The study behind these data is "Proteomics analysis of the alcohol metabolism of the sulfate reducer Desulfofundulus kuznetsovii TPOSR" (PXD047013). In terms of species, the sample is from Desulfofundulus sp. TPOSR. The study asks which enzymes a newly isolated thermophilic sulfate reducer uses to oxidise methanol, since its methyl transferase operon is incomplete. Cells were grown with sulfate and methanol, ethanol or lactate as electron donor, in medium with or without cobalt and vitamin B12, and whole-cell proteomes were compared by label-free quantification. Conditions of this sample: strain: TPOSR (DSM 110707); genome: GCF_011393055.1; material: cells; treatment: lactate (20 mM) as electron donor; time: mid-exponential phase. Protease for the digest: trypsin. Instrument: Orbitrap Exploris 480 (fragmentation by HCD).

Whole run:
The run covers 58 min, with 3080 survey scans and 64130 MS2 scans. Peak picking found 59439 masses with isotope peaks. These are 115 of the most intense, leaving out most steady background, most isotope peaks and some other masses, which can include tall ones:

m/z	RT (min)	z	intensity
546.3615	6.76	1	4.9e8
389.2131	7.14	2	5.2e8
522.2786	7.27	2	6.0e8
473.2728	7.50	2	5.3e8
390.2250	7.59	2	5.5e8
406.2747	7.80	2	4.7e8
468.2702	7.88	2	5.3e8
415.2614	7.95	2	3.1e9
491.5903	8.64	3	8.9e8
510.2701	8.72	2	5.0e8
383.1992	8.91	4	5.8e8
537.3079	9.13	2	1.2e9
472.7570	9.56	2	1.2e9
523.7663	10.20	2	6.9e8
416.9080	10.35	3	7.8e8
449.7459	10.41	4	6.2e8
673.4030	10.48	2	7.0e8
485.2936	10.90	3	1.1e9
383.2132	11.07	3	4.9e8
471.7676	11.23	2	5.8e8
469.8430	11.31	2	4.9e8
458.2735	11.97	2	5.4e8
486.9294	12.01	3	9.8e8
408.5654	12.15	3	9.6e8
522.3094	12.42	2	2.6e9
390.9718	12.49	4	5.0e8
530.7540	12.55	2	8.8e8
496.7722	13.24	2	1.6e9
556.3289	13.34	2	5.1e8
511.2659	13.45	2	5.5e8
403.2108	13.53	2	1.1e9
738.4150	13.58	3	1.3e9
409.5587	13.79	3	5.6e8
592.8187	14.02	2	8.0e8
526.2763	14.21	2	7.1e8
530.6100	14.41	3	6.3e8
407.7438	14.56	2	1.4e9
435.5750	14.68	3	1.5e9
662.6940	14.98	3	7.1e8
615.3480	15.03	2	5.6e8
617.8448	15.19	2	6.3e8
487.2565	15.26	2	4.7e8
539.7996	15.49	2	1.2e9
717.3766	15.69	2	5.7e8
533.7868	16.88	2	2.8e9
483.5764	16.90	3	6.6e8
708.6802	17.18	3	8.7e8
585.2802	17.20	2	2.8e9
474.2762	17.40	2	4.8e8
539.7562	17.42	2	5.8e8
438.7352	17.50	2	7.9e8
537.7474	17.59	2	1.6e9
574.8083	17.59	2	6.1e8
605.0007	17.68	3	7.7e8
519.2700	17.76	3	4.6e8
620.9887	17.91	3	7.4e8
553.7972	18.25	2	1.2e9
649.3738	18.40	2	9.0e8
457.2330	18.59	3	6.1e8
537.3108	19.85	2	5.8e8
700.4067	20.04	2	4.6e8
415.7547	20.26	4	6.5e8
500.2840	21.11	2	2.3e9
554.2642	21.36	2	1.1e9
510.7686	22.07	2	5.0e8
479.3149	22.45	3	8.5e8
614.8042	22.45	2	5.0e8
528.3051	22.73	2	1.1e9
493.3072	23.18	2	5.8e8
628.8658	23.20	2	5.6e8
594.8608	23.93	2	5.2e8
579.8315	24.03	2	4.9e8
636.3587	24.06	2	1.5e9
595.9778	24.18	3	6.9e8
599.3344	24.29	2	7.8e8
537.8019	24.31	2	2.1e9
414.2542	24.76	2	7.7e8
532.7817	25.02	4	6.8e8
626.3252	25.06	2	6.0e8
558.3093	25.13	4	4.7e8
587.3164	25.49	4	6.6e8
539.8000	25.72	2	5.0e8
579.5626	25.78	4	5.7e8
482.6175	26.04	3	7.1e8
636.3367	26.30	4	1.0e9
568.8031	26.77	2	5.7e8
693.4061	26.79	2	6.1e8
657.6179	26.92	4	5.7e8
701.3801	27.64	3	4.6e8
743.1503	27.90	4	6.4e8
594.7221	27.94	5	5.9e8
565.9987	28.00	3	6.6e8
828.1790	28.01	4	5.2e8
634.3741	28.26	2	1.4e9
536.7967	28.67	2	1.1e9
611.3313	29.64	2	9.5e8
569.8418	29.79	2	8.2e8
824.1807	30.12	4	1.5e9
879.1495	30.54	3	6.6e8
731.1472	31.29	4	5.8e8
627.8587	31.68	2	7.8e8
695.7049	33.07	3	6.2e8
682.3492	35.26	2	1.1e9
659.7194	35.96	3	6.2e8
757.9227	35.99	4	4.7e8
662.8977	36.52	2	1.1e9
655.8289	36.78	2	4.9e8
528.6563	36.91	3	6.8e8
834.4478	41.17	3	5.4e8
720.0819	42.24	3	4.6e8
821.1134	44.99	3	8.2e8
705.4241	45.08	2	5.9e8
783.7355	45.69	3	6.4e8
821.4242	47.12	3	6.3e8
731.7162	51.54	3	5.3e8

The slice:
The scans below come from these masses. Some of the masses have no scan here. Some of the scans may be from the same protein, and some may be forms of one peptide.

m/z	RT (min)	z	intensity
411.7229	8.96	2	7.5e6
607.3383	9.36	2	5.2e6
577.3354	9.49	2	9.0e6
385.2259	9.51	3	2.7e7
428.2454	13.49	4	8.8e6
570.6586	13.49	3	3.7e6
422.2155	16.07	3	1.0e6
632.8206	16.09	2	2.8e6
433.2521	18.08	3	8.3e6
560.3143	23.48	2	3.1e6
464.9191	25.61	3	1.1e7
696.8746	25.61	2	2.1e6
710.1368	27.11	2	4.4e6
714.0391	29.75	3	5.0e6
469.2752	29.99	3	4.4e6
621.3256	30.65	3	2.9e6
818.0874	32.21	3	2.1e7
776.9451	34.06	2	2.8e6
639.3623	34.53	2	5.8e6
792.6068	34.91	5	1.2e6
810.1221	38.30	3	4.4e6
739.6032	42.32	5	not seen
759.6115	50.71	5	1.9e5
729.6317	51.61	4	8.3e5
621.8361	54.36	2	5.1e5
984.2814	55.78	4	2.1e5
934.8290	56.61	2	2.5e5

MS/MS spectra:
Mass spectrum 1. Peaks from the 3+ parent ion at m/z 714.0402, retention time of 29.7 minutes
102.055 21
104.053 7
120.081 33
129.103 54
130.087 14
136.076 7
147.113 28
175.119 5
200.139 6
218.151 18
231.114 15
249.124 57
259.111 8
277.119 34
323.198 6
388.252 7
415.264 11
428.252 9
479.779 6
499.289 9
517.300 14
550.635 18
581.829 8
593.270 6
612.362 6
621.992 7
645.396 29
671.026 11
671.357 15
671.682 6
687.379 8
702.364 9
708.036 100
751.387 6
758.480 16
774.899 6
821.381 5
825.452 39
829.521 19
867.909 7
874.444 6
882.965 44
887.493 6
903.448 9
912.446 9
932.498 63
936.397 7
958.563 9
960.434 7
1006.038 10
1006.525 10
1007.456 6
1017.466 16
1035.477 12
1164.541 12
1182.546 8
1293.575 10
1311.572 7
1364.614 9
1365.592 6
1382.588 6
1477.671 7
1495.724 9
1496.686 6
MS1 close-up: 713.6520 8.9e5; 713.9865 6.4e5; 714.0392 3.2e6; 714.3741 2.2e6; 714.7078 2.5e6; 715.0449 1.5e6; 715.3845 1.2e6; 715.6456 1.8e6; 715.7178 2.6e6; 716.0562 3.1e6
Call: EFVDTRTEGFEALKEAVAK (confidence 99%)
Source protein: Formate dehydrogenase (NADP) alpha subunit (SAMN02745219_03250, A0A1M6LVE9, Desulfofundulus thermosubterraneus)
Peak labels: precursor-18^3 = 708.04 | y17^2 = 932.50 | a2 = 249.12 | y1-18 = 129.10 | y16^2 = 882.97 | y15^2 = 825.45 | b2 = 277.12 | imm(F) = 120.08 | y6 = 645.40 | y1 = 147.11 | a1 = 102.06 | y8 = 829.52 | y2 = 218.15 | y7 = 758.48 | b9-18 = 1017.47 | y18^3+i = 671.36 | y1-17 = 130.09 | y5 = 517.30 | b9 = 1035.48 | b10-18 = 1164.54 | y8^2 = 415.26 | y18^3 = 671.03 | y18^2 = 1006.04 | b11-18 = 1293.58 | b13 = 1495.72 | b12-18 = 1364.61 | internal KEAV = 428.25 | b16-18^2 = 903.45 | y9 = 958.56 | b16^2 = 912.45 | y5-18 = 499.29 | b2-18 = 259.11 | b10 = 1182.55 | y11^2 = 581.83 | y4 = 388.25 | b8-18 = 960.43 | y2-18 = 200.14 | y6^2 = 323.20 | y9^2 = 479.78 | b12-17 = 1365.59 | y16-17^2 = 874.44

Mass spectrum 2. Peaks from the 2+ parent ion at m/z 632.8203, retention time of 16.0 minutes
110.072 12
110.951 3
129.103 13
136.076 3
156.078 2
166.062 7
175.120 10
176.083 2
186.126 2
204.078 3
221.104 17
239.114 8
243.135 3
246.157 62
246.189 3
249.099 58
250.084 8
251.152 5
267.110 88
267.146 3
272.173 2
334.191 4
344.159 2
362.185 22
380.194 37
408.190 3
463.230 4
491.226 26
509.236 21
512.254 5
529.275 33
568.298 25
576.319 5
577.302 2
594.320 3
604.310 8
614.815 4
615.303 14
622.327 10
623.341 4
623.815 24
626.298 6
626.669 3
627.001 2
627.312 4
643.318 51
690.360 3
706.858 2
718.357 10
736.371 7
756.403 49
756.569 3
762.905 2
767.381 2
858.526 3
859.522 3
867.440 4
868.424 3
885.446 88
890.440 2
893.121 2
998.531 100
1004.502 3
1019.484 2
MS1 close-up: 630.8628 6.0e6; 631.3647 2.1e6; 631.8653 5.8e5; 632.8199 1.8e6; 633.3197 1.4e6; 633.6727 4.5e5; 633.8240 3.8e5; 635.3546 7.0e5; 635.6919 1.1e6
Call: EHLEINPADAR (confidence 99%)
Source protein: Formate dehydrogenase (NADP) alpha subunit (SAMN02745219_03250, A0A1M6LVE9, Desulfofundulus thermosubterraneus)
Peak labels: y9 = 998.53 | y8 = 885.45 | b2 = 267.11 | y2 = 246.16 | b2-18 = 249.10 | y6 = 643.32 | y7 = 756.40 | b3 = 380.19 | y5 = 529.28 | b4-18 = 491.23 | y10^2 = 568.30 | precursor-18^2 = 623.82 | b3-18 = 362.19 | b4 = 509.24 | imm(H) = 110.07 | b5 = 622.33 | y1 = 175.12 | b6-18 = 718.36 | a2 = 239.11 | b5-18 = 604.31 | b6 = 736.37 | y6-17 = 626.30 | y5-17 = 512.25 | internal HL = 251.15 | y8-18 = 867.44 | internal LE = 243.14 | y8-17 = 868.42 | b9 = 1019.48 | y3-17 = 344.16

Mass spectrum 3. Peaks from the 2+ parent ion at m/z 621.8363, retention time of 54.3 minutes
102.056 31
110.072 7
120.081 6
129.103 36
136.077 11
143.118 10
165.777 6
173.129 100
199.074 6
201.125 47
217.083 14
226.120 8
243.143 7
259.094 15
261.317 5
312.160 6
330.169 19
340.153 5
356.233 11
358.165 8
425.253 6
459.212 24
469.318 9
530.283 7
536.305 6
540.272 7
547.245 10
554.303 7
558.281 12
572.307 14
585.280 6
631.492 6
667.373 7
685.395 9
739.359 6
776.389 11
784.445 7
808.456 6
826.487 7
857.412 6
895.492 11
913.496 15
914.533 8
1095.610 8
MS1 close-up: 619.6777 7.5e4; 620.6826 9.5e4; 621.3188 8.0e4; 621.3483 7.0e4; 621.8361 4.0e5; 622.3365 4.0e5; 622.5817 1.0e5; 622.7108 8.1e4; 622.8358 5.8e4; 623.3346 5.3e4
Call: unidentified

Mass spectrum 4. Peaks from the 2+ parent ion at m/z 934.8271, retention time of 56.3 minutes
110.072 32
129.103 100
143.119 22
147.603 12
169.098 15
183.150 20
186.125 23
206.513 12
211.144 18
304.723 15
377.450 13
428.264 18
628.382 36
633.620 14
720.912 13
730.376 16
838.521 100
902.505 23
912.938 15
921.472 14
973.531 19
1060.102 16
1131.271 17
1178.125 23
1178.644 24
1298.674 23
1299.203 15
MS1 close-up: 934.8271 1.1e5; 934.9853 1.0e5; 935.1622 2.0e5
Call: unassigned

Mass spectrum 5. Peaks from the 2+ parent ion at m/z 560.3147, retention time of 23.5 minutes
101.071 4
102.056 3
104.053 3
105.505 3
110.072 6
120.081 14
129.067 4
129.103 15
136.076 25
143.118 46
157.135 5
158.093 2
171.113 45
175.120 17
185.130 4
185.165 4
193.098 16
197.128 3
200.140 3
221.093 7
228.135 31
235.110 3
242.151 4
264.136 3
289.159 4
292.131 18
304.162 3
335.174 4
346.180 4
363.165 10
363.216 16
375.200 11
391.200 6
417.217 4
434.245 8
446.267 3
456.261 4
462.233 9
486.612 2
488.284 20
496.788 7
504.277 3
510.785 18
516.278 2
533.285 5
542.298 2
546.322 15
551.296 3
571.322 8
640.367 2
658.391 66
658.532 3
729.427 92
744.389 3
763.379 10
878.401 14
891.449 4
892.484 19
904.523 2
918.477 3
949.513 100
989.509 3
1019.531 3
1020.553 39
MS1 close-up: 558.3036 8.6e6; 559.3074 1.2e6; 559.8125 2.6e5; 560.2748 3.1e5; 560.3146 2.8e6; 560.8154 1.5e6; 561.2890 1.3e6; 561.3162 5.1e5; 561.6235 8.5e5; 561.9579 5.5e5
Call: VAGYAVALAER (confidence 99%)
Source protein: Diguanylate cyclase (GGDEF) domain-containing protein/HDIG domain-containing protein (SAMN02745219_00209, A0A1M6AMY1, Desulfofundulus thermosubterraneus)
Peak labels: y9 = 949.51 | y7 = 729.43 | y6 = 658.39 | a2 = 143.12 | b2 = 171.11 | y10 = 1020.55 | b3 = 228.14 | imm(Y) = 136.08 | y4 = 488.28 | y8 = 892.48 | internal AGY = 292.13 | y1 = 175.12 | internal GY-28 = 193.10 | y3 = 375.20 | internal AGYA = 363.17 | b5 = 462.23 | internal GY = 221.09 | b4 = 391.20 | internal AL-28 = 157.14 | internal AVA = 242.15 | internal AL = 185.13 | internal AG = 129.07 | internal AG-28 = 101.07 | y2 = 304.16 | a3 = 200.14 | internal YA = 235.11 | imm(E) = 102.06 | y1-17 = 158.09 | y5-17 = 542.30

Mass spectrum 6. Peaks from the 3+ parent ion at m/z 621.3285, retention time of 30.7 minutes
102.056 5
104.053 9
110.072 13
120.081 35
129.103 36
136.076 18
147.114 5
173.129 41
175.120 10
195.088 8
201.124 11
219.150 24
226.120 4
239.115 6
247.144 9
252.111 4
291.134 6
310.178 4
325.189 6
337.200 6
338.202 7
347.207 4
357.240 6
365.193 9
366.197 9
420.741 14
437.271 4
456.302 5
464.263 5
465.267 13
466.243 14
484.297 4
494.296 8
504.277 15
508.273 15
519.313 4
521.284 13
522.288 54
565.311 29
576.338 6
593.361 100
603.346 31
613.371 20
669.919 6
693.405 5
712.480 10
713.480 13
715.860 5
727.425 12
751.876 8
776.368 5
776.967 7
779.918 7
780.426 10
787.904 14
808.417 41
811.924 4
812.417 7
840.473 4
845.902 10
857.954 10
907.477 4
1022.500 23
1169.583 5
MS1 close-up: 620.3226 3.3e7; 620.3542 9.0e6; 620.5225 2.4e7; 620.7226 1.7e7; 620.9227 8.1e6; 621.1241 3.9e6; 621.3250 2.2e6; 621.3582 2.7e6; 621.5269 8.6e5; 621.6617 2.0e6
Call: FVLFREDDFKVYQR (confidence 99%)
Source protein: O-acetyl-ADP-ribose deacetylase (GFC01_14830, A0A6N7IUC8, Desulfofundulus thermobenzoicus)
Peak labels: y12^2 = 808.42 | imm(F) = 120.08 | y4 = 565.31 | a2 = 219.15 | b8 = 1022.50 | imm(Y) = 136.08 | y3 = 466.24 | y6^2 = 420.74 | y13^2 = 857.95 | y1 = 175.12 | b2 = 247.14 | y11^2 = 751.88 | y5 = 693.41 | imm(E) = 102.06 | y6 = 840.47 | y5^2 = 347.21 | b7 = 907.48

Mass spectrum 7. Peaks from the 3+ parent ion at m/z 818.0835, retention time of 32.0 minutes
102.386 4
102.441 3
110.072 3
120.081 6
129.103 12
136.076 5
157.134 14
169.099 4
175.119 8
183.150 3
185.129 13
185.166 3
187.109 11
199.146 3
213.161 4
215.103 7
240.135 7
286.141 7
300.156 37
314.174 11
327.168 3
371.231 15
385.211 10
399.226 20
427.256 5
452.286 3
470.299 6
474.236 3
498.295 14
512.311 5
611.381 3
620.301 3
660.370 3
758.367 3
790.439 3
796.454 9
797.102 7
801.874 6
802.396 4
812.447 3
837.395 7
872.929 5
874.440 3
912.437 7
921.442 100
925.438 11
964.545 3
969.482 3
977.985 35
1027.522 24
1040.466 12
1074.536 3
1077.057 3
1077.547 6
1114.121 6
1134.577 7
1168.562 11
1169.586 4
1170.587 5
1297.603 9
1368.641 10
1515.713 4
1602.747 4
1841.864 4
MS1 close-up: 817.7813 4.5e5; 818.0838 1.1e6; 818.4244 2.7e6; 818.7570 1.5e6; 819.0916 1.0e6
Call: LADVVLPAASFAEKDGTFTNTER (confidence 99%)
Source protein: Formate dehydrogenase (NADP) alpha subunit (SAMN02745219_03250, A0A1M6LVE9, Desulfofundulus thermosubterraneus)
Peak labels: y17^2 = 921.44 | b3 = 300.16 | y18^2 = 977.99 | y19^2 = 1027.52 | b4 = 399.23 | a4 = 371.23 | a2 = 157.13 | b5 = 498.30 | b2 = 185.13 | y9 = 1040.47 | internal DVV = 314.17 | y8 = 925.44 | internal DV-28 = 187.11 | y10 = 1168.56 | y12 = 1368.64 | internal ADVV = 385.21 | y11 = 1297.60 | y1 = 175.12 | y17-18^2 = 912.44 | y15^2 = 837.40 | internal DV = 215.10 | y21^2 = 1134.58 | internal PAA = 240.14 | internal ADV = 286.14 | a5 = 470.30 | imm(F) = 120.08 | y14^2 = 801.87 | internal DVVL = 427.26 | y14 = 1602.75 | y13 = 1515.71 | internal PA = 169.10 | internal VL = 213.16 | y17 = 1841.86 | y5 = 620.30 | y13^2 = 758.37 | y20^2 = 1077.06 | y18-17^2 = 969.48 | internal PAAS = 327.17 | internal VL-28 = 185.17 | b6 = 611.38 | internal PAASF = 474.24 | internal VV = 199.15

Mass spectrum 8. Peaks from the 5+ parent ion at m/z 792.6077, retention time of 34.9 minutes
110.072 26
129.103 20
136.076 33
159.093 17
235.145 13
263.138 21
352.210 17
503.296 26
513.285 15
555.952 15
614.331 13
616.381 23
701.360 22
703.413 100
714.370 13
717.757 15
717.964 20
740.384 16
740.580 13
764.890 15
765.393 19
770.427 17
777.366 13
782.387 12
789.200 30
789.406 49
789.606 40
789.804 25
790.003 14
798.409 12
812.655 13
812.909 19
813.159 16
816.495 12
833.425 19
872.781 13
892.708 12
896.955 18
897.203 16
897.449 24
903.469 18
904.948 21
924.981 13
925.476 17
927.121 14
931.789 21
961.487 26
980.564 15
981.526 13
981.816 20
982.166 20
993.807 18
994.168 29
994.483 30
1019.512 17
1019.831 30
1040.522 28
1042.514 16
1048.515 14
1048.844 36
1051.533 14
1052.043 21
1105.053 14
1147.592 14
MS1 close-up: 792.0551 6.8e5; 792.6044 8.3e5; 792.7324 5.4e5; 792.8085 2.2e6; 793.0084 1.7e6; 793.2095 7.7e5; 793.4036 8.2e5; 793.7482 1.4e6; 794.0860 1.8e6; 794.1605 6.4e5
Call: YVIHTVGPIWSGGNRGEDELLHNAYYNSLSLAREK (confidence 90%)
Source protein: O-acetyl-ADP-ribose deacetylase (GFC01_14830, A0A6N7IUC8, Desulfofundulus thermobenzoicus)
Peak labels: y6 = 703.41 | precursor-17^5+i = 789.41 | precursor-17^5+2i = 789.61 | b28^3+i = 1048.84 | imm(Y) = 136.08 | precursor-17^5 = 789.20 | y4 = 503.30 | imm(H) = 110.07 | precursor-17^5+3i = 789.80 | y5 = 616.38 | y25^3 = 931.79 | b2 = 263.14 | y1-18 = 129.10 | y14^2 = 833.43 | b21^3 = 765.39 | y26^3 = 993.81 | b17-18^2 = 903.47 | b27^3 = 1019.51 | b7 = 770.43 | imm(W) = 159.09 | y6^2 = 352.21 | y13^2 = 764.89 | y14^3 = 555.95 | b9 = 980.56 | b4 = 513.29 | b28^3 = 1048.52 | b25^3 = 927.12 | b21^2 = 1147.59 | b5 = 614.33 | b24^3 = 872.78 | y6^3 = 235.15 | y7 = 816.50

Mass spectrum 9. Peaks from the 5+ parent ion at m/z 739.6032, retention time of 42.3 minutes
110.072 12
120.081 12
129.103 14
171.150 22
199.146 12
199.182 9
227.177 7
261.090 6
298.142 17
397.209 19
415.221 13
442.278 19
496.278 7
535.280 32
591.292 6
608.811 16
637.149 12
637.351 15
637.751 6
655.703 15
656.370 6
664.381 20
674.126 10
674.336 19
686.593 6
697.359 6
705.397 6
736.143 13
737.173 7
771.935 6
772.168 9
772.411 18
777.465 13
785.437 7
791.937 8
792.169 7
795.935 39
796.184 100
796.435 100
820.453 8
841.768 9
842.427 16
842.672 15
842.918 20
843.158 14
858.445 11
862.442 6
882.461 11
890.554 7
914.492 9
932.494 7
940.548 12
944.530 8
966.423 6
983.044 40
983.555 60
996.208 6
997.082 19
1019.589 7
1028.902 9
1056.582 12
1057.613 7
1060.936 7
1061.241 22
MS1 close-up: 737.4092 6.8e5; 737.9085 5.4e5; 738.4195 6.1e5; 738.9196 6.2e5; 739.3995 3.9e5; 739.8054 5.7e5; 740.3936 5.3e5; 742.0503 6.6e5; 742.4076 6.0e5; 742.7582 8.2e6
Call: VVDTVPPGVVFTSFHFPEVAINKLTNTARDPVAR (confidence 60%); else something unlisted (confidence 40%)
Source protein: Formate dehydrogenase (NADP) alpha subunit (SAMN02745219_03250, A0A1M6LVE9, Desulfofundulus thermosubterraneus), if the peptide is right
Peak labels: y18^2 = 983.04 | a2 = 171.15 | b4-18 = 397.21 | y4 = 442.28 | y18^3 = 655.70 | b4 = 415.22 | imm(F) = 120.08 | imm(H) = 110.07 | b2 = 199.15 | y19^2 = 1056.58 | y15^2 = 820.45 | b5-18 = 496.28 | y27^3 = 996.21

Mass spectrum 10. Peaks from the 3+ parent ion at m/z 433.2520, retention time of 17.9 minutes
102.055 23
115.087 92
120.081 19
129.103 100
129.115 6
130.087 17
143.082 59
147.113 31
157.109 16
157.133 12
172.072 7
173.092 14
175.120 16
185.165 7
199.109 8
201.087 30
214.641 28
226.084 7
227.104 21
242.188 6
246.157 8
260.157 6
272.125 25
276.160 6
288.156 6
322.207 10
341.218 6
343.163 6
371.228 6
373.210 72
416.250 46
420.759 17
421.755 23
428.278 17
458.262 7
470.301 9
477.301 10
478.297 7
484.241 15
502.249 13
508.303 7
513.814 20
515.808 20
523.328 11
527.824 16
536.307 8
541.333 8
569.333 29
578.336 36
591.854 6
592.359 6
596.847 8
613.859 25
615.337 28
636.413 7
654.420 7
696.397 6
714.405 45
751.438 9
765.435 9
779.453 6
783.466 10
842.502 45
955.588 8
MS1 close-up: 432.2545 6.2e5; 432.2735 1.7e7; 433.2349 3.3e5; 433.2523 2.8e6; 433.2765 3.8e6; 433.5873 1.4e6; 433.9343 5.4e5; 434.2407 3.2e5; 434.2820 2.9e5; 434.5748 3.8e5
Call: NGATLVVVDPRR via the M+1 peak (confidence 90%)
Source protein: Formate dehydrogenase (NADP) alpha subunit (SAMN02745219_03250, A0A1M6LVE9, Desulfofundulus thermosubterraneus)
Peak labels: y3^2 = 214.64 | y7^2 = 420.76 | y3 = 428.28 | y1 = 175.12 | y1-18 = 157.11 | y9^2 = 527.82 | y8^2 = 477.30 | b3-17 = 226.08 | b2 = 172.07 | y6^2 = 371.23 | y11^2+i = 592.36 | y11^2 = 591.85 | imm(R) = 129.12

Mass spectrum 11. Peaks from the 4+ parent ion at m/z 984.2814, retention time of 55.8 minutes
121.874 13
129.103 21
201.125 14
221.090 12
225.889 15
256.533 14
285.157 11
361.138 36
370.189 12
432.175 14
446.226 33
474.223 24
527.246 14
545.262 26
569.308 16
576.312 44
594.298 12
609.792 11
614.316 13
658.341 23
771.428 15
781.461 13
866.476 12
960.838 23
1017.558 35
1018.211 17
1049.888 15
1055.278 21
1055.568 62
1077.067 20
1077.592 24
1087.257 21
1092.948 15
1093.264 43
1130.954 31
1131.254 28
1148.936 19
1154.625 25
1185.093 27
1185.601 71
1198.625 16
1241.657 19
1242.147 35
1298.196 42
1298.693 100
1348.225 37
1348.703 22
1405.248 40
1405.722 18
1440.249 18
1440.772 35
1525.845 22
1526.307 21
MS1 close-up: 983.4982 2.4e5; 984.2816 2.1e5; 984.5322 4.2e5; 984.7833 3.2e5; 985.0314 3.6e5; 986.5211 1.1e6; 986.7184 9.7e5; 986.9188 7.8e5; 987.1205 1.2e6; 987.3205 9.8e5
Call: SGTDIALLNGLANVIISEGLVNKEFVDTRTEGFEALK (confidence 90%)
Source protein: Formate dehydrogenase (NADP) alpha subunit (SAMN02745219_03250, A0A1M6LVE9, Desulfofundulus thermosubterraneus)
Peak labels: y23^2+i = 1298.69 | y21^2+i = 1185.60 | b11 = 1055.57 | y10^2 = 576.31 | y23^2 = 1298.20 | b4 = 361.14 | a5 = 446.23 | y21^2 = 1185.09 | b6 = 545.26 | b5 = 474.22 | b7 = 658.34 | y12-17 = 1348.70 | y1-18 = 129.10 | y19^2 = 1077.07 | y22^2 = 1241.66 | y26^2 = 1440.25 | b8 = 771.43 | y30^3 = 1092.95 | b6-18 = 527.25 | internal LNG = 285.16

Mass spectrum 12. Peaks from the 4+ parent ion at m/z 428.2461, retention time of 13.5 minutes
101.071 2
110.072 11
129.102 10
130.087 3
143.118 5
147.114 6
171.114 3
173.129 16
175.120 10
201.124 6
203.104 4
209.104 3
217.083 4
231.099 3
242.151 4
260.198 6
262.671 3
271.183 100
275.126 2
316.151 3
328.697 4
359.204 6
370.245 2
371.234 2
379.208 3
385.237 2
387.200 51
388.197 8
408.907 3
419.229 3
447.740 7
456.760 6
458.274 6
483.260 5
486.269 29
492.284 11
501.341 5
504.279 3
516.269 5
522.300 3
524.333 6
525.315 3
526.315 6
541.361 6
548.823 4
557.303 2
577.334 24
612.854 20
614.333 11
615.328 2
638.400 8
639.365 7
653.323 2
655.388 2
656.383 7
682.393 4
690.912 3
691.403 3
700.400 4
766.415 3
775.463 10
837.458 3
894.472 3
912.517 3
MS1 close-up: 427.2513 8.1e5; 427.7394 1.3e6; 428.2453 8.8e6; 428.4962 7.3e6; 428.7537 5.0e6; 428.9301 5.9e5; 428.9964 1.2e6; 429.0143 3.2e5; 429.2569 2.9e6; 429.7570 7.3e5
Call: RTEVAGLAHHHLQLK (confidence 99%)
Source protein: Formate dehydrogenase (NADP) alpha subunit (SAMN02745219_03250, A0A1M6LVE9, Desulfofundulus thermosubterraneus)
Peak labels: b3 = 387.20 | b4 = 486.27 | y10^2 = 577.33 | y11^2 = 612.85 | y8^2 = 492.28 | b6 = 614.33 | imm(H) = 110.07 | y1-18 = 129.10 | y6 = 775.46 | y5 = 638.40 | y7^2 = 456.76 | a4 = 458.27 | a3 = 359.20 | y2 = 260.20 | y1 = 147.11 | internal VA-28 = 143.12 | internal HHLQ = 516.27 | y4 = 501.34 | internal LQ = 242.15 | y9^2 = 548.82 | internal TE-28 = 203.10 | internal AH = 209.10 | y1-17 = 130.09 | internal VA = 171.11 | y7 = 912.52 | internal HLQ = 379.21 | y11^3 = 408.91 | internal TE = 231.10 | b5 = 557.30 | internal HH = 275.13 | y3-18 = 370.25 | y3-17 = 371.23 | imm(Q) = 101.07
Probably co-isolated: SIDPLRR, 2+, precursor 428.76. Ions: y1 = 175.12 | b2 = 201.12 | b3 = 316.15 | y4 = 541.36 | y5 = 656.38 | b6 = 682.39

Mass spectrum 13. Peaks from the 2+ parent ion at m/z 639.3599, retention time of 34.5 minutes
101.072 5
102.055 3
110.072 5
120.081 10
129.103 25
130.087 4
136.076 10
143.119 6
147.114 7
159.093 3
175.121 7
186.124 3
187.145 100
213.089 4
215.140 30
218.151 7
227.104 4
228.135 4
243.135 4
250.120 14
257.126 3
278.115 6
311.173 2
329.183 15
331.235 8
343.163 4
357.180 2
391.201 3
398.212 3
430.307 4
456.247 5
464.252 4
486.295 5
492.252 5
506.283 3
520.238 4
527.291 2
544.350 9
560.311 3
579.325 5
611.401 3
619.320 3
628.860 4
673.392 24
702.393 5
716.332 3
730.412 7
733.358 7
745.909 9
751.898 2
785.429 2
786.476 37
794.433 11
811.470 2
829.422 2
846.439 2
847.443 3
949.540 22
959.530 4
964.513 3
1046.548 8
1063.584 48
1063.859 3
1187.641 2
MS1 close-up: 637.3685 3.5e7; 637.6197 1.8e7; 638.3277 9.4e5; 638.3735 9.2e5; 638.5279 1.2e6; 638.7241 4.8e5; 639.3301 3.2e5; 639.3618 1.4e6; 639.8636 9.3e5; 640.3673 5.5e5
Call: TLNYLENVLAK (confidence 99%)
Source protein: Aminodeoxychorismate lyase (GFC01_14910, A0A6N7IVP0, Desulfofundulus thermobenzoicus)
Peak labels: a2 = 187.15 | y9 = 1063.58 | y7 = 786.48 | b2 = 215.14 | y1-18 = 129.10 | y6 = 673.39 | y8 = 949.54 | b3 = 329.18 | internal NY-28 = 250.12 | imm(Y) = 136.08 | y5 = 544.35 | y3 = 331.24 | y9-17 = 1046.55 | y1 = 147.11 | y2 = 218.15 | internal NY = 278.12 | b4 = 492.25 | internal LENV = 456.25 | y1-17 = 130.09 | internal LN = 228.14 | internal ENV = 343.16 | internal LE = 243.14 | a4 = 464.25 | y4 = 430.31 | internal LNY = 391.20 | imm(E) = 102.06 | internal LEN = 357.18 | b3-18 = 311.17

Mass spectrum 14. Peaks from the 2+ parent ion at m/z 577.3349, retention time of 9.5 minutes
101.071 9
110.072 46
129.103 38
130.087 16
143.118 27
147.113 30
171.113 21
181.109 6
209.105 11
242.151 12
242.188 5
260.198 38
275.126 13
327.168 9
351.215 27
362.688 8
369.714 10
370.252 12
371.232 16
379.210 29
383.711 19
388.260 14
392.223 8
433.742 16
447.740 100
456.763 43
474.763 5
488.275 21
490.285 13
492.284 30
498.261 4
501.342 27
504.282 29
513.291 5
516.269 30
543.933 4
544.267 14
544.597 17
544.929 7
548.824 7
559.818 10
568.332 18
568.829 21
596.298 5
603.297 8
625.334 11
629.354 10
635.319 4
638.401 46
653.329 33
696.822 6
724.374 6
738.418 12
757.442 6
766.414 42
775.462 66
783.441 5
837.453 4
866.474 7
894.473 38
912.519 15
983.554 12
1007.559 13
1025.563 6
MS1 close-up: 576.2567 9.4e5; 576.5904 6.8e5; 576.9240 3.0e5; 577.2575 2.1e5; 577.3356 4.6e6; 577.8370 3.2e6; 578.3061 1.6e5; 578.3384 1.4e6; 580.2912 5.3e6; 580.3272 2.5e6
Compared with scan 12, this peptide measures about 556.30 Da lighter. The peaks in common include scan 12's y2, y4, y5, y6, y7, y7^2, y8^2 and y9^2.
Call: GLAHHHLQLK (confidence 99%)
Source protein: Formate dehydrogenase (NADP) alpha subunit (SAMN02745219_03250, A0A1M6LVE9, Desulfofundulus thermosubterraneus)
Peak labels: b8^2 = 447.74 | y6 = 775.46 | imm(H) = 110.07 | y5 = 638.40 | y7^2 = 456.76 | b7 = 766.41 | b8 = 894.47 | y1-18 = 129.10 | y2 = 260.20 | b6 = 653.33 | y1 = 147.11 | y8^2 = 492.28 | b5 = 516.27 | b9^2 = 504.28 | b4 = 379.21 | y4 = 501.34 | a4 = 351.22 | a2 = 143.12 | precursor-18^2+i = 568.83 | a5 = 488.28 | b2 = 171.11 | b7^2 = 383.71 | precursor-18^2 = 568.33 | y3-17 = 371.23 | y1-17 = 130.09 | y7 = 912.52 | y3 = 388.26 | b9 = 1007.56 | internal HH = 275.13 | a7 = 738.42 | b3 = 242.15 | y8 = 983.55 | internal AH = 209.11 | a6 = 625.33 | b6^2 = 327.17 | imm(Q) = 101.07 | y9^2 = 548.82 | a8 = 866.47 | internal AH-28 = 181.11 | y2-18 = 242.19 | b5-18 = 498.26 | b6-18 = 635.32

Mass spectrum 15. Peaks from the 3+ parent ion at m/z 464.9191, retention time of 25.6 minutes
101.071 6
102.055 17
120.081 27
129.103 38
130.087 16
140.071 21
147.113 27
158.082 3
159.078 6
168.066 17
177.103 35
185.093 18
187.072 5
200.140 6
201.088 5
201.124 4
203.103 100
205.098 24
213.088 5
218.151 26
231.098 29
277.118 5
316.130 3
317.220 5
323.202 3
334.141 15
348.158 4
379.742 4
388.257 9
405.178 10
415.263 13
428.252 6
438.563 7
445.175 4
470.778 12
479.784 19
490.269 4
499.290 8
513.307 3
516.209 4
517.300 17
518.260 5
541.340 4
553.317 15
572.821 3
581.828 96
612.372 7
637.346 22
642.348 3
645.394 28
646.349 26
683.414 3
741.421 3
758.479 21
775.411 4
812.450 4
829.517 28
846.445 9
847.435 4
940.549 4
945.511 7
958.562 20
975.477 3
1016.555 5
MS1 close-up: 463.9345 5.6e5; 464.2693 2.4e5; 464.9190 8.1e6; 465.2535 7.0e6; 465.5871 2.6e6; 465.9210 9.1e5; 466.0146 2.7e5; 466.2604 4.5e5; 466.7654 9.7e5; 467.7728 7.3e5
Relative to scan 1, this peptide measures about 747.36 Da lighter. Recurring here: that scan's y6, y6^2, y7, y8, y8^2, y9, y9^2 and y11^2.
Call: TEGFEALKEAVAK (confidence 99%)
Source protein: Formate dehydrogenase (NADP) alpha subunit (SAMN02745219_03250, A0A1M6LVE9, Desulfofundulus thermosubterraneus)
Peak labels: a2 = 203.10 | y11^2 = 581.83 | y1-18 = 129.10 | internal GF-28 = 177.10 | b2 = 231.10 | y6 = 645.39 | y8 = 829.52 | imm(F) = 120.08 | y1 = 147.11 | y2 = 218.15 | y12^2 = 646.35 | internal GF = 205.10 | y12-18^2 = 637.35 | y7 = 758.48 | y9 = 958.56 | y9^2 = 479.78 | y5 = 517.30 | imm(E) = 102.06 | y1-17 = 130.09 | internal EGF = 334.14 | y10^2 = 553.32 | y8^2 = 415.26 | y9-18^2 = 470.78 | internal GFEA = 405.18 | y4 = 388.26 | y5-18 = 499.29 | y2-18 = 200.14 | internal KEAV = 428.25 | internal EG-28 = 159.08 | b2-18 = 213.09 | internal EG = 187.07 | internal FE = 277.12 | internal EA = 201.09 | y3 = 317.22 | y7^2 = 379.74 | internal FEA = 348.16 | y2-17 = 201.12 | y9-18 = 940.55 | y6^2 = 323.20 | y11-18^2 = 572.82 | internal EGF-18 = 316.13

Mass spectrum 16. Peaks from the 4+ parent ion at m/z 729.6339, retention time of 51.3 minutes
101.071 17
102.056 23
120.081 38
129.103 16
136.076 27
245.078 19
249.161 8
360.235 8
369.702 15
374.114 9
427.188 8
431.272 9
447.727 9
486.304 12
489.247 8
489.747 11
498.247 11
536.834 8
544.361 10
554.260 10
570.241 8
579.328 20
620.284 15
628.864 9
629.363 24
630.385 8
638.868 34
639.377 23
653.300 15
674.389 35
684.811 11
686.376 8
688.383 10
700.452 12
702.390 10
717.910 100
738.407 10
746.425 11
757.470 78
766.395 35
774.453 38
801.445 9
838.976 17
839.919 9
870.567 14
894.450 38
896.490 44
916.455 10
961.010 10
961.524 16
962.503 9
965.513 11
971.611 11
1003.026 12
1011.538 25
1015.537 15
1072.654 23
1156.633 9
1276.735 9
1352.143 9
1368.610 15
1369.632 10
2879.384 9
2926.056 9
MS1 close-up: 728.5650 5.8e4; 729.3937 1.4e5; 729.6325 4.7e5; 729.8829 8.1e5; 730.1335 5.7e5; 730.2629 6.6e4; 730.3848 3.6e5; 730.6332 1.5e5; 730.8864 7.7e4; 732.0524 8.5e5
Call: none found

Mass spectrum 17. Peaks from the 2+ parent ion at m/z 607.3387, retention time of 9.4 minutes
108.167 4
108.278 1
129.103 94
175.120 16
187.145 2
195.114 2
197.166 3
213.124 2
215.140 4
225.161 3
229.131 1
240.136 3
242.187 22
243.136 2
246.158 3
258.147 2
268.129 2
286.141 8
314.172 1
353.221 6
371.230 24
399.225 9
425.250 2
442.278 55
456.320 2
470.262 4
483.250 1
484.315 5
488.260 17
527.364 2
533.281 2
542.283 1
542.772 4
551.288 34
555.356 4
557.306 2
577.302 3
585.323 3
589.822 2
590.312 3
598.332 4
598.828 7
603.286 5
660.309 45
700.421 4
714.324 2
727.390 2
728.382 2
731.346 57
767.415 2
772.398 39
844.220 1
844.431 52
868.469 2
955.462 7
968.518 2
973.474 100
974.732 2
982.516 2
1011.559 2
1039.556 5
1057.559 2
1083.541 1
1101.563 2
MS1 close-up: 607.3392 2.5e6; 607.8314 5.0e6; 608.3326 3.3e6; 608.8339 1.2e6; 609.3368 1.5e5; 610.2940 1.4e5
Call: LTNTARDPVAR (confidence 99%)
Source protein: Formate dehydrogenase (NADP) alpha subunit (SAMN02745219_03250, A0A1M6LVE9, Desulfofundulus thermosubterraneus)
Peak labels: y4 = 442.28 | b7 = 772.40 | y1 = 175.12 | precursor-17^2 = 598.83 | b10 = 1039.56 | precursor-18^2 = 598.33 | b2 = 215.14 | y2 = 246.16 | y7-17 = 767.42 | y5 = 557.31 | y9-17 = 982.52 | a10 = 1011.56 | y4-17 = 425.25 | b9 = 968.52 | y8-17 = 868.47 | a2 = 187.15 | y10-17^2 = 542.28 | y2-17 = 229.13

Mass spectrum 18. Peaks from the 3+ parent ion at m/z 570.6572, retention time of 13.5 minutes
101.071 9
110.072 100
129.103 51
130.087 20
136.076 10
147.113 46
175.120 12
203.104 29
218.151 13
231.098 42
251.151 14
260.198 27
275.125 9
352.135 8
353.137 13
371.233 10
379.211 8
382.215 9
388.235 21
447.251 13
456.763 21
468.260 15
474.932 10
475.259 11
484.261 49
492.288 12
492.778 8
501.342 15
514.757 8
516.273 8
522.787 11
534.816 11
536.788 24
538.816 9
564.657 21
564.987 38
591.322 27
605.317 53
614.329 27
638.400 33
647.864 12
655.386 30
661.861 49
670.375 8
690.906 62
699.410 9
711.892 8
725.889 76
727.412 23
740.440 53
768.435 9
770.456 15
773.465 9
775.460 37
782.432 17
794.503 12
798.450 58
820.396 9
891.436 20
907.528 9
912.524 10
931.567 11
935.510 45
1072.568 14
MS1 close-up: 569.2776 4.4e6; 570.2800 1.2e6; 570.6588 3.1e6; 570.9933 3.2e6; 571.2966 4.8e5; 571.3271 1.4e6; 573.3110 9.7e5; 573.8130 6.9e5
Same neutral mass as scan 12, at another charge and at about the same time. Shared peaks include scan 12's b6, y1, y2, y4, y5, y6, y7 and y7^2.
Call: RTEVAGLAHHHLQLK (confidence 99%)
Source protein: Formate dehydrogenase (NADP) alpha subunit (SAMN02745219_03250, A0A1M6LVE9, Desulfofundulus thermosubterraneus)
Peak labels: imm(H) = 110.07 | b13^2 = 725.89 | b8 = 798.45 | b11^2 = 605.32 | y1-18 = 129.10 | b12^2 = 661.86 | y1 = 147.11 | b9 = 935.51 | internal TE = 231.10 | precursor-17^3 = 564.99 | y6 = 775.46 | y5 = 638.40 | internal TE-28 = 203.10 | y2 = 260.20 | b6 = 614.33 | b10^2 = 536.79 | b7 = 727.41 | y6^2 = 388.24 | precursor-18^3 = 564.66 | y7^2 = 456.76 | y1-17 = 130.09 | b14^2 = 782.43 | b9^2 = 468.26 | y4 = 501.34 | a8 = 770.46 | b10 = 1072.57 | internal HL = 251.15 | y3-17 = 371.23 | y7 = 912.52 | imm(Q) = 101.07 | internal HH = 275.13 | y14-18^2 = 768.44 | internal HLQ = 379.21 | internal HHLQ = 516.27

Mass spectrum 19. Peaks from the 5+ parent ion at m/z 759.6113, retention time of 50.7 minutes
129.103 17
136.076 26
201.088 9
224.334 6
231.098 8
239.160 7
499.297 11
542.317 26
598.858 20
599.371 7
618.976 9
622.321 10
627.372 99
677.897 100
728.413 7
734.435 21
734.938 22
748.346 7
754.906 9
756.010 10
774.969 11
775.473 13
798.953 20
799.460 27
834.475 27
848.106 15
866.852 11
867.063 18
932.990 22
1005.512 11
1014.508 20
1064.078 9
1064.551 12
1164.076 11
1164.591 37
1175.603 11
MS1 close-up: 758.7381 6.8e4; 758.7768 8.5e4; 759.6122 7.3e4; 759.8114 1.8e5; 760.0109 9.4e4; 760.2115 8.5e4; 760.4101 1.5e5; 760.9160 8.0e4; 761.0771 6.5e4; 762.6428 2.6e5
Call: TEGFEALKEAVAKYTPEYVAEITGISPGVIREVAR (confidence 90%)
Source protein: Formate dehydrogenase (NADP) alpha subunit (SAMN02745219_03250, A0A1M6LVE9, Desulfofundulus thermosubterraneus)
Peak labels: y13^2 = 677.90 | y12^2 = 627.37 | y16^2 = 834.48 | y15^2+i = 799.46 | imm(Y) = 136.08 | y10^2 = 542.32 | y14^2+i = 734.94 | y14^2 = 734.44 | b18^2 = 1014.51 | y11^2 = 598.86 | y15^2 = 798.95 | b11 = 1175.60 | b18-18^2 = 1005.51 | b21^2 = 1164.08 | b17^3 = 622.32 | precursor-18^5 = 756.01 | internal EA = 201.09 | b2 = 231.10 | b7 = 748.35

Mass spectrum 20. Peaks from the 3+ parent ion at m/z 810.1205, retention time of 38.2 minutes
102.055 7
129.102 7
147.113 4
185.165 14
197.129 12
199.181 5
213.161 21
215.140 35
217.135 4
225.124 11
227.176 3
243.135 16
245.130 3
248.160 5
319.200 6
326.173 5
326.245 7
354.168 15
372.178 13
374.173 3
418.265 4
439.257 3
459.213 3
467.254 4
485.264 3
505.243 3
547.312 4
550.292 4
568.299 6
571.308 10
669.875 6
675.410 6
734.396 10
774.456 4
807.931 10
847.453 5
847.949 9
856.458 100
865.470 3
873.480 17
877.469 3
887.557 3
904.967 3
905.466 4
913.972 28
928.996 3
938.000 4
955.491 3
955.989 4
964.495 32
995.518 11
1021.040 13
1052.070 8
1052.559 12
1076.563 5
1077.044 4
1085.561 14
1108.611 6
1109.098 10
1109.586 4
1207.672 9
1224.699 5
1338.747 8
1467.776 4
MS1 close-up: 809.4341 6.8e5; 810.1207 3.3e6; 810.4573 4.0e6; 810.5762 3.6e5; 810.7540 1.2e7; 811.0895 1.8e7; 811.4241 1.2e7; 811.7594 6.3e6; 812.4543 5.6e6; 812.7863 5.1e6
Call: VLLLDEPTSNLDLKNQFEVLK (confidence 90%)
Source protein: Iron complex transport system ATP-binding protein (SAMN02745219_00753, A0A1M6CU46, Desulfofundulus thermosubterraneus)
Peak labels: b2 = 213.16 | y15^2 = 873.48 | a2 = 185.17 | y17^2 = 995.52 | imm(E) = 102.06 | b3 = 326.25 | y1-18 = 129.10 | b19-17^2 = 1076.56 | y16^2 = 938.00 | y1 = 147.11 | y16-18^2 = 929.00

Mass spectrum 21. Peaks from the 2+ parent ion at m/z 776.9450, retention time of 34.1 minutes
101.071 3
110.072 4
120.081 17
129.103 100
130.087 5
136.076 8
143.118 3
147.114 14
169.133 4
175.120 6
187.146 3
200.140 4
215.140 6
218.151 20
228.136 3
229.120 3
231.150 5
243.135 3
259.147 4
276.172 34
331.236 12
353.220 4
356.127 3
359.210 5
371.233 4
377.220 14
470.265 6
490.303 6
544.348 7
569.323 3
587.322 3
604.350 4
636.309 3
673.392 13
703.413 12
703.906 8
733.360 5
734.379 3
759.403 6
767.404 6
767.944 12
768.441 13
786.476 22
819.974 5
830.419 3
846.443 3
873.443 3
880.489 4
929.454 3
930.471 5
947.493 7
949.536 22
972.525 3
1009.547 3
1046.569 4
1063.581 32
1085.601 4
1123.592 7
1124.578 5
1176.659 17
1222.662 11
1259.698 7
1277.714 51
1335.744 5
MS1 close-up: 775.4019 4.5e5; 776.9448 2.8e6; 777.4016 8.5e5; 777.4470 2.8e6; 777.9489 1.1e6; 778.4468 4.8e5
Relative to scan 13, this peptide measures about 275.17 Da heavier. Shared peaks include scan 13's y1, y2, y3, y5, y6, y7, y8 and y9. Moved by the same mass: that scan's b2 to 490.30 (b4 here), b3 to 604.35 (b5 here).
Call: FKTLNYLENVLAK (confidence 99%)
Source protein: Aminodeoxychorismate lyase (GFC01_14910, A0A6N7IVP0, Desulfofundulus thermobenzoicus)
Peak labels: y1-18 = 129.10 | y11 = 1277.71 | b2 = 276.17 | y9 = 1063.58 | y7 = 786.48 | y8 = 949.54 | y2 = 218.15 | y10 = 1176.66 | imm(F) = 120.08 | y1 = 147.11 | b3 = 377.22 | y6 = 673.39 | precursor-17^2 = 768.44 | precursor-18^2 = 767.94 | y12^2 = 703.41 | y3 = 331.24 | b10 = 1222.66 | imm(Y) = 136.08 | y5 = 544.35 | b9 = 1123.59 | y11-18 = 1259.70 | b4 = 490.30 | internal TL = 215.14 | b6 = 767.40 | b3-18 = 359.21 | y1-17 = 130.09 | b11 = 1335.74 | b2-17 = 259.15 | y2-18 = 200.14 | b5 = 604.35 | b7 = 880.49 | y9-17 = 1046.57 | b8 = 1009.55 | b5-17 = 587.32 | internal TL-28 = 187.15 | internal LE = 243.14 | internal LN = 228.14

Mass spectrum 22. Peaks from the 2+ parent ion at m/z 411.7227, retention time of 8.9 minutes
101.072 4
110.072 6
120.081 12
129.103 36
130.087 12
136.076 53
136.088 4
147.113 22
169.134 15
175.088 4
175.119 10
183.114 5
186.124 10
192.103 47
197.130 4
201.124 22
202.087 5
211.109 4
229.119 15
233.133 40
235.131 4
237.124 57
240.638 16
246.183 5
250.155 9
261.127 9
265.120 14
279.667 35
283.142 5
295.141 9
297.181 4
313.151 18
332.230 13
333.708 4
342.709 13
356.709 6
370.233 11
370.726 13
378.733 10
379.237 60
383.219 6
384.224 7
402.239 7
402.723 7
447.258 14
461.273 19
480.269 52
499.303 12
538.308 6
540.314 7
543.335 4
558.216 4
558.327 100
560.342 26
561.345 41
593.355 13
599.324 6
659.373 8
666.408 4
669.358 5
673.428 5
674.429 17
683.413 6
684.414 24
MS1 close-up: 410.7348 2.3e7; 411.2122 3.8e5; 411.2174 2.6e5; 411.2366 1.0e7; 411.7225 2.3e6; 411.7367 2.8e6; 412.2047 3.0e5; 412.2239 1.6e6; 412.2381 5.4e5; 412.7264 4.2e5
Call: YTPSQVK (confidence 85%); else something unlisted (confidence 15%)
Source protein: DUF3866 domain-containing protein (SAMN02745219_02234, A0A1M6I7I0, Desulfofundulus thermosubterraneus)
Peak labels: y5 = 558.33 | a2 = 237.12 | imm(Y) = 136.08 | y1-18 = 129.10 | y5^2 = 279.67 | y1 = 147.11 | y4 = 461.27 | internal PSQ = 313.15 | b2 = 265.12 | y1-17 = 130.09 | internal PSQ-18 = 295.14 | y6 = 659.37 | y5-18 = 540.31 | y2 = 246.18 | imm(Q) = 101.07

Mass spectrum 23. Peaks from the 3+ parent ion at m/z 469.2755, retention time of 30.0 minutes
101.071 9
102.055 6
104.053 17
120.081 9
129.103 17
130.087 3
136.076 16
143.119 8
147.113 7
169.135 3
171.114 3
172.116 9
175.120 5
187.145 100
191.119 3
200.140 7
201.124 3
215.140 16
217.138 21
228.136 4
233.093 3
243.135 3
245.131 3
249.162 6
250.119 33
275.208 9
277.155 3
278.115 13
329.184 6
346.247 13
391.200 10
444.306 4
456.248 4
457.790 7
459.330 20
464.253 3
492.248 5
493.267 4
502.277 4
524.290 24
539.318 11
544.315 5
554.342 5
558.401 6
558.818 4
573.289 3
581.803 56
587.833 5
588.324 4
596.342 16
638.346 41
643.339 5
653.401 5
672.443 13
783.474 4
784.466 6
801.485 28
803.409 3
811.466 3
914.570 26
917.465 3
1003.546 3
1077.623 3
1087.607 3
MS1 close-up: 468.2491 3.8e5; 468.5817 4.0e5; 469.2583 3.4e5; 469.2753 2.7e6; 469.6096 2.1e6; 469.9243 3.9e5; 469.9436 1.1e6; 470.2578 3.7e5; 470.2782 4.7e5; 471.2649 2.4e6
Relative to scan 13, this peptide measures about 128.10 Da heavier. Recurring here: scan 13's b2, b3, b4 and y1. Moved by the same mass: that scan's y2 to 346.25 (y3 here), y3 to 459.33 (y4 here), y4 to 558.40 (y5 here), y5 to 672.44 (y6 here), y6 to 801.49 (y7 here).
Call: TLNYLENVLAKK (confidence 99%)
Source protein: Aminodeoxychorismate lyase (GFC01_14910, A0A6N7IVP0, Desulfofundulus thermobenzoicus)
Peak labels: a2 = 187.15 | internal NY-28 = 250.12 | y7 = 801.49 | y8 = 914.57 | y4 = 459.33 | y1-18 = 129.10 | imm(Y) = 136.08 | y10^2 = 596.34 | b2 = 215.14 | internal NY = 278.12 | y6 = 672.44 | y3 = 346.25 | y9^2 = 539.32 | internal LNY = 391.20 | y2 = 275.21 | y1 = 147.11 | y8^2 = 457.79 | internal AK = 200.14 | internal YL-28 = 249.16 | imm(E) = 102.06 | b3 = 329.18 | y7-17 = 784.47 | y5 = 558.40 | y10-17^2 = 587.83 | b4 = 492.25 | y7-18 = 783.47 | internal LN = 228.14 | internal LENV = 456.25 | internal YL = 277.16 | y9 = 1077.62 | a4 = 464.25 | internal LE = 243.14 | y1-17 = 130.09

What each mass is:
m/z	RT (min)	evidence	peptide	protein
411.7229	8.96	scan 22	YTPSQVK	DUF3866 domain-containing protein (A0A1M6I7I0)
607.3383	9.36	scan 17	LTNTARDPVAR	Formate dehydrogenase (NADP) alpha subunit (A0A1M6LVE9)
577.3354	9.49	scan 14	GLAHHHLQLK	Formate dehydrogenase (NADP) alpha subunit (A0A1M6LVE9)
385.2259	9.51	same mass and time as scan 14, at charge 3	GLAHHHLQLK	Formate dehydrogenase (NADP) alpha subunit (A0A1M6LVE9)
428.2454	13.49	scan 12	RTEVAGLAHHHLQLK	Formate dehydrogenase (NADP) alpha subunit (A0A1M6LVE9)
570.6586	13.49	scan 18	RTEVAGLAHHHLQLK	Formate dehydrogenase (NADP) alpha subunit (A0A1M6LVE9)
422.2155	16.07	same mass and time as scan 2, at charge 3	EHLEINPADAR	Formate dehydrogenase (NADP) alpha subunit (A0A1M6LVE9)
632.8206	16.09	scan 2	EHLEINPADAR	Formate dehydrogenase (NADP) alpha subunit (A0A1M6LVE9)
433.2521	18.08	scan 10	NGATLVVVDPRR via the M+1 peak	Formate dehydrogenase (NADP) alpha subunit (A0A1M6LVE9)
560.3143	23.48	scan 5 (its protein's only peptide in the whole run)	VAGYAVALAER	Diguanylate cyclase (GGDEF) domain-containing protein/HDIG domain-containing protein (A0A1M6AMY1) (rests on one peptide)
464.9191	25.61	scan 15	TEGFEALKEAVAK	Formate dehydrogenase (NADP) alpha subunit (A0A1M6LVE9)
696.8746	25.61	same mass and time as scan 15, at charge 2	TEGFEALKEAVAK	Formate dehydrogenase (NADP) alpha subunit (A0A1M6LVE9)
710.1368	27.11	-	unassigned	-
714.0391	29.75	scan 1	EFVDTRTEGFEALKEAVAK	Formate dehydrogenase (NADP) alpha subunit (A0A1M6LVE9)
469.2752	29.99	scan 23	TLNYLENVLAKK	Aminodeoxychorismate lyase (A0A6N7IVP0)
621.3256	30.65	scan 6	FVLFREDDFKVYQR	O-acetyl-ADP-ribose deacetylase (A0A6N7IUC8)
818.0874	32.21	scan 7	LADVVLPAASFAEKDGTFTNTER	Formate dehydrogenase (NADP) alpha subunit (A0A1M6LVE9)
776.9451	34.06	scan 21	FKTLNYLENVLAK	Aminodeoxychorismate lyase (A0A6N7IVP0)
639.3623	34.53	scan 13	TLNYLENVLAK	Aminodeoxychorismate lyase (A0A6N7IVP0)
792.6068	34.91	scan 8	YVIHTVGPIWSGGNRGEDELLHNAYYNSLSLAREK	O-acetyl-ADP-ribose deacetylase (A0A6N7IUC8)
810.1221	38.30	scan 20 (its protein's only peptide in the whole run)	VLLLDEPTSNLDLKNQFEVLK	Iron complex transport system ATP-binding protein (A0A1M6CU46) (rests on one peptide)
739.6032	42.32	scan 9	VVDTVPPGVVFTSFHFPEVAINKLTNTARDPVAR (uncertain)	Formate dehydrogenase (NADP) alpha subunit (A0A1M6LVE9), if the peptide is right
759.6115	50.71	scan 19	TEGFEALKEAVAKYTPEYVAEITGISPGVIREVAR	Formate dehydrogenase (NADP) alpha subunit (A0A1M6LVE9)
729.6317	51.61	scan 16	unassigned	-
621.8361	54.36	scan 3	unassigned	-
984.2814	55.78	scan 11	SGTDIALLNGLANVIISEGLVNKEFVDTRTEGFEALK	Formate dehydrogenase (NADP) alpha subunit (A0A1M6LVE9)
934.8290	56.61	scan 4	unassigned	-

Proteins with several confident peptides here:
- Scans 1, 2, 7, 10, 11, 12, 14, 15, 17, 18 and 19: 10 peptides of Formate dehydrogenase (NADP) alpha subunit (SAMN02745219_03250, A0A1M6LVE9, Desulfofundulus thermosubterraneus). These scans cover residues 38-127, 282-304, 444-454 and 502-512 of its 527 residues. Scan 9 may belong here too.
- Scans 6 and 8: 2 peptides of O-acetyl-ADP-ribose deacetylase (GFC01_14830, A0A6N7IUC8, Desulfofundulus thermobenzoicus). These scans cover residues 82-116 and 161-174 of its 185 residues.
- Scans 13, 21 and 23: 3 peptides of Aminodeoxychorismate lyase (GFC01_14910, A0A6N7IVP0, Desulfofundulus thermobenzoicus). These scans cover residues 142-155 of its 276 residues.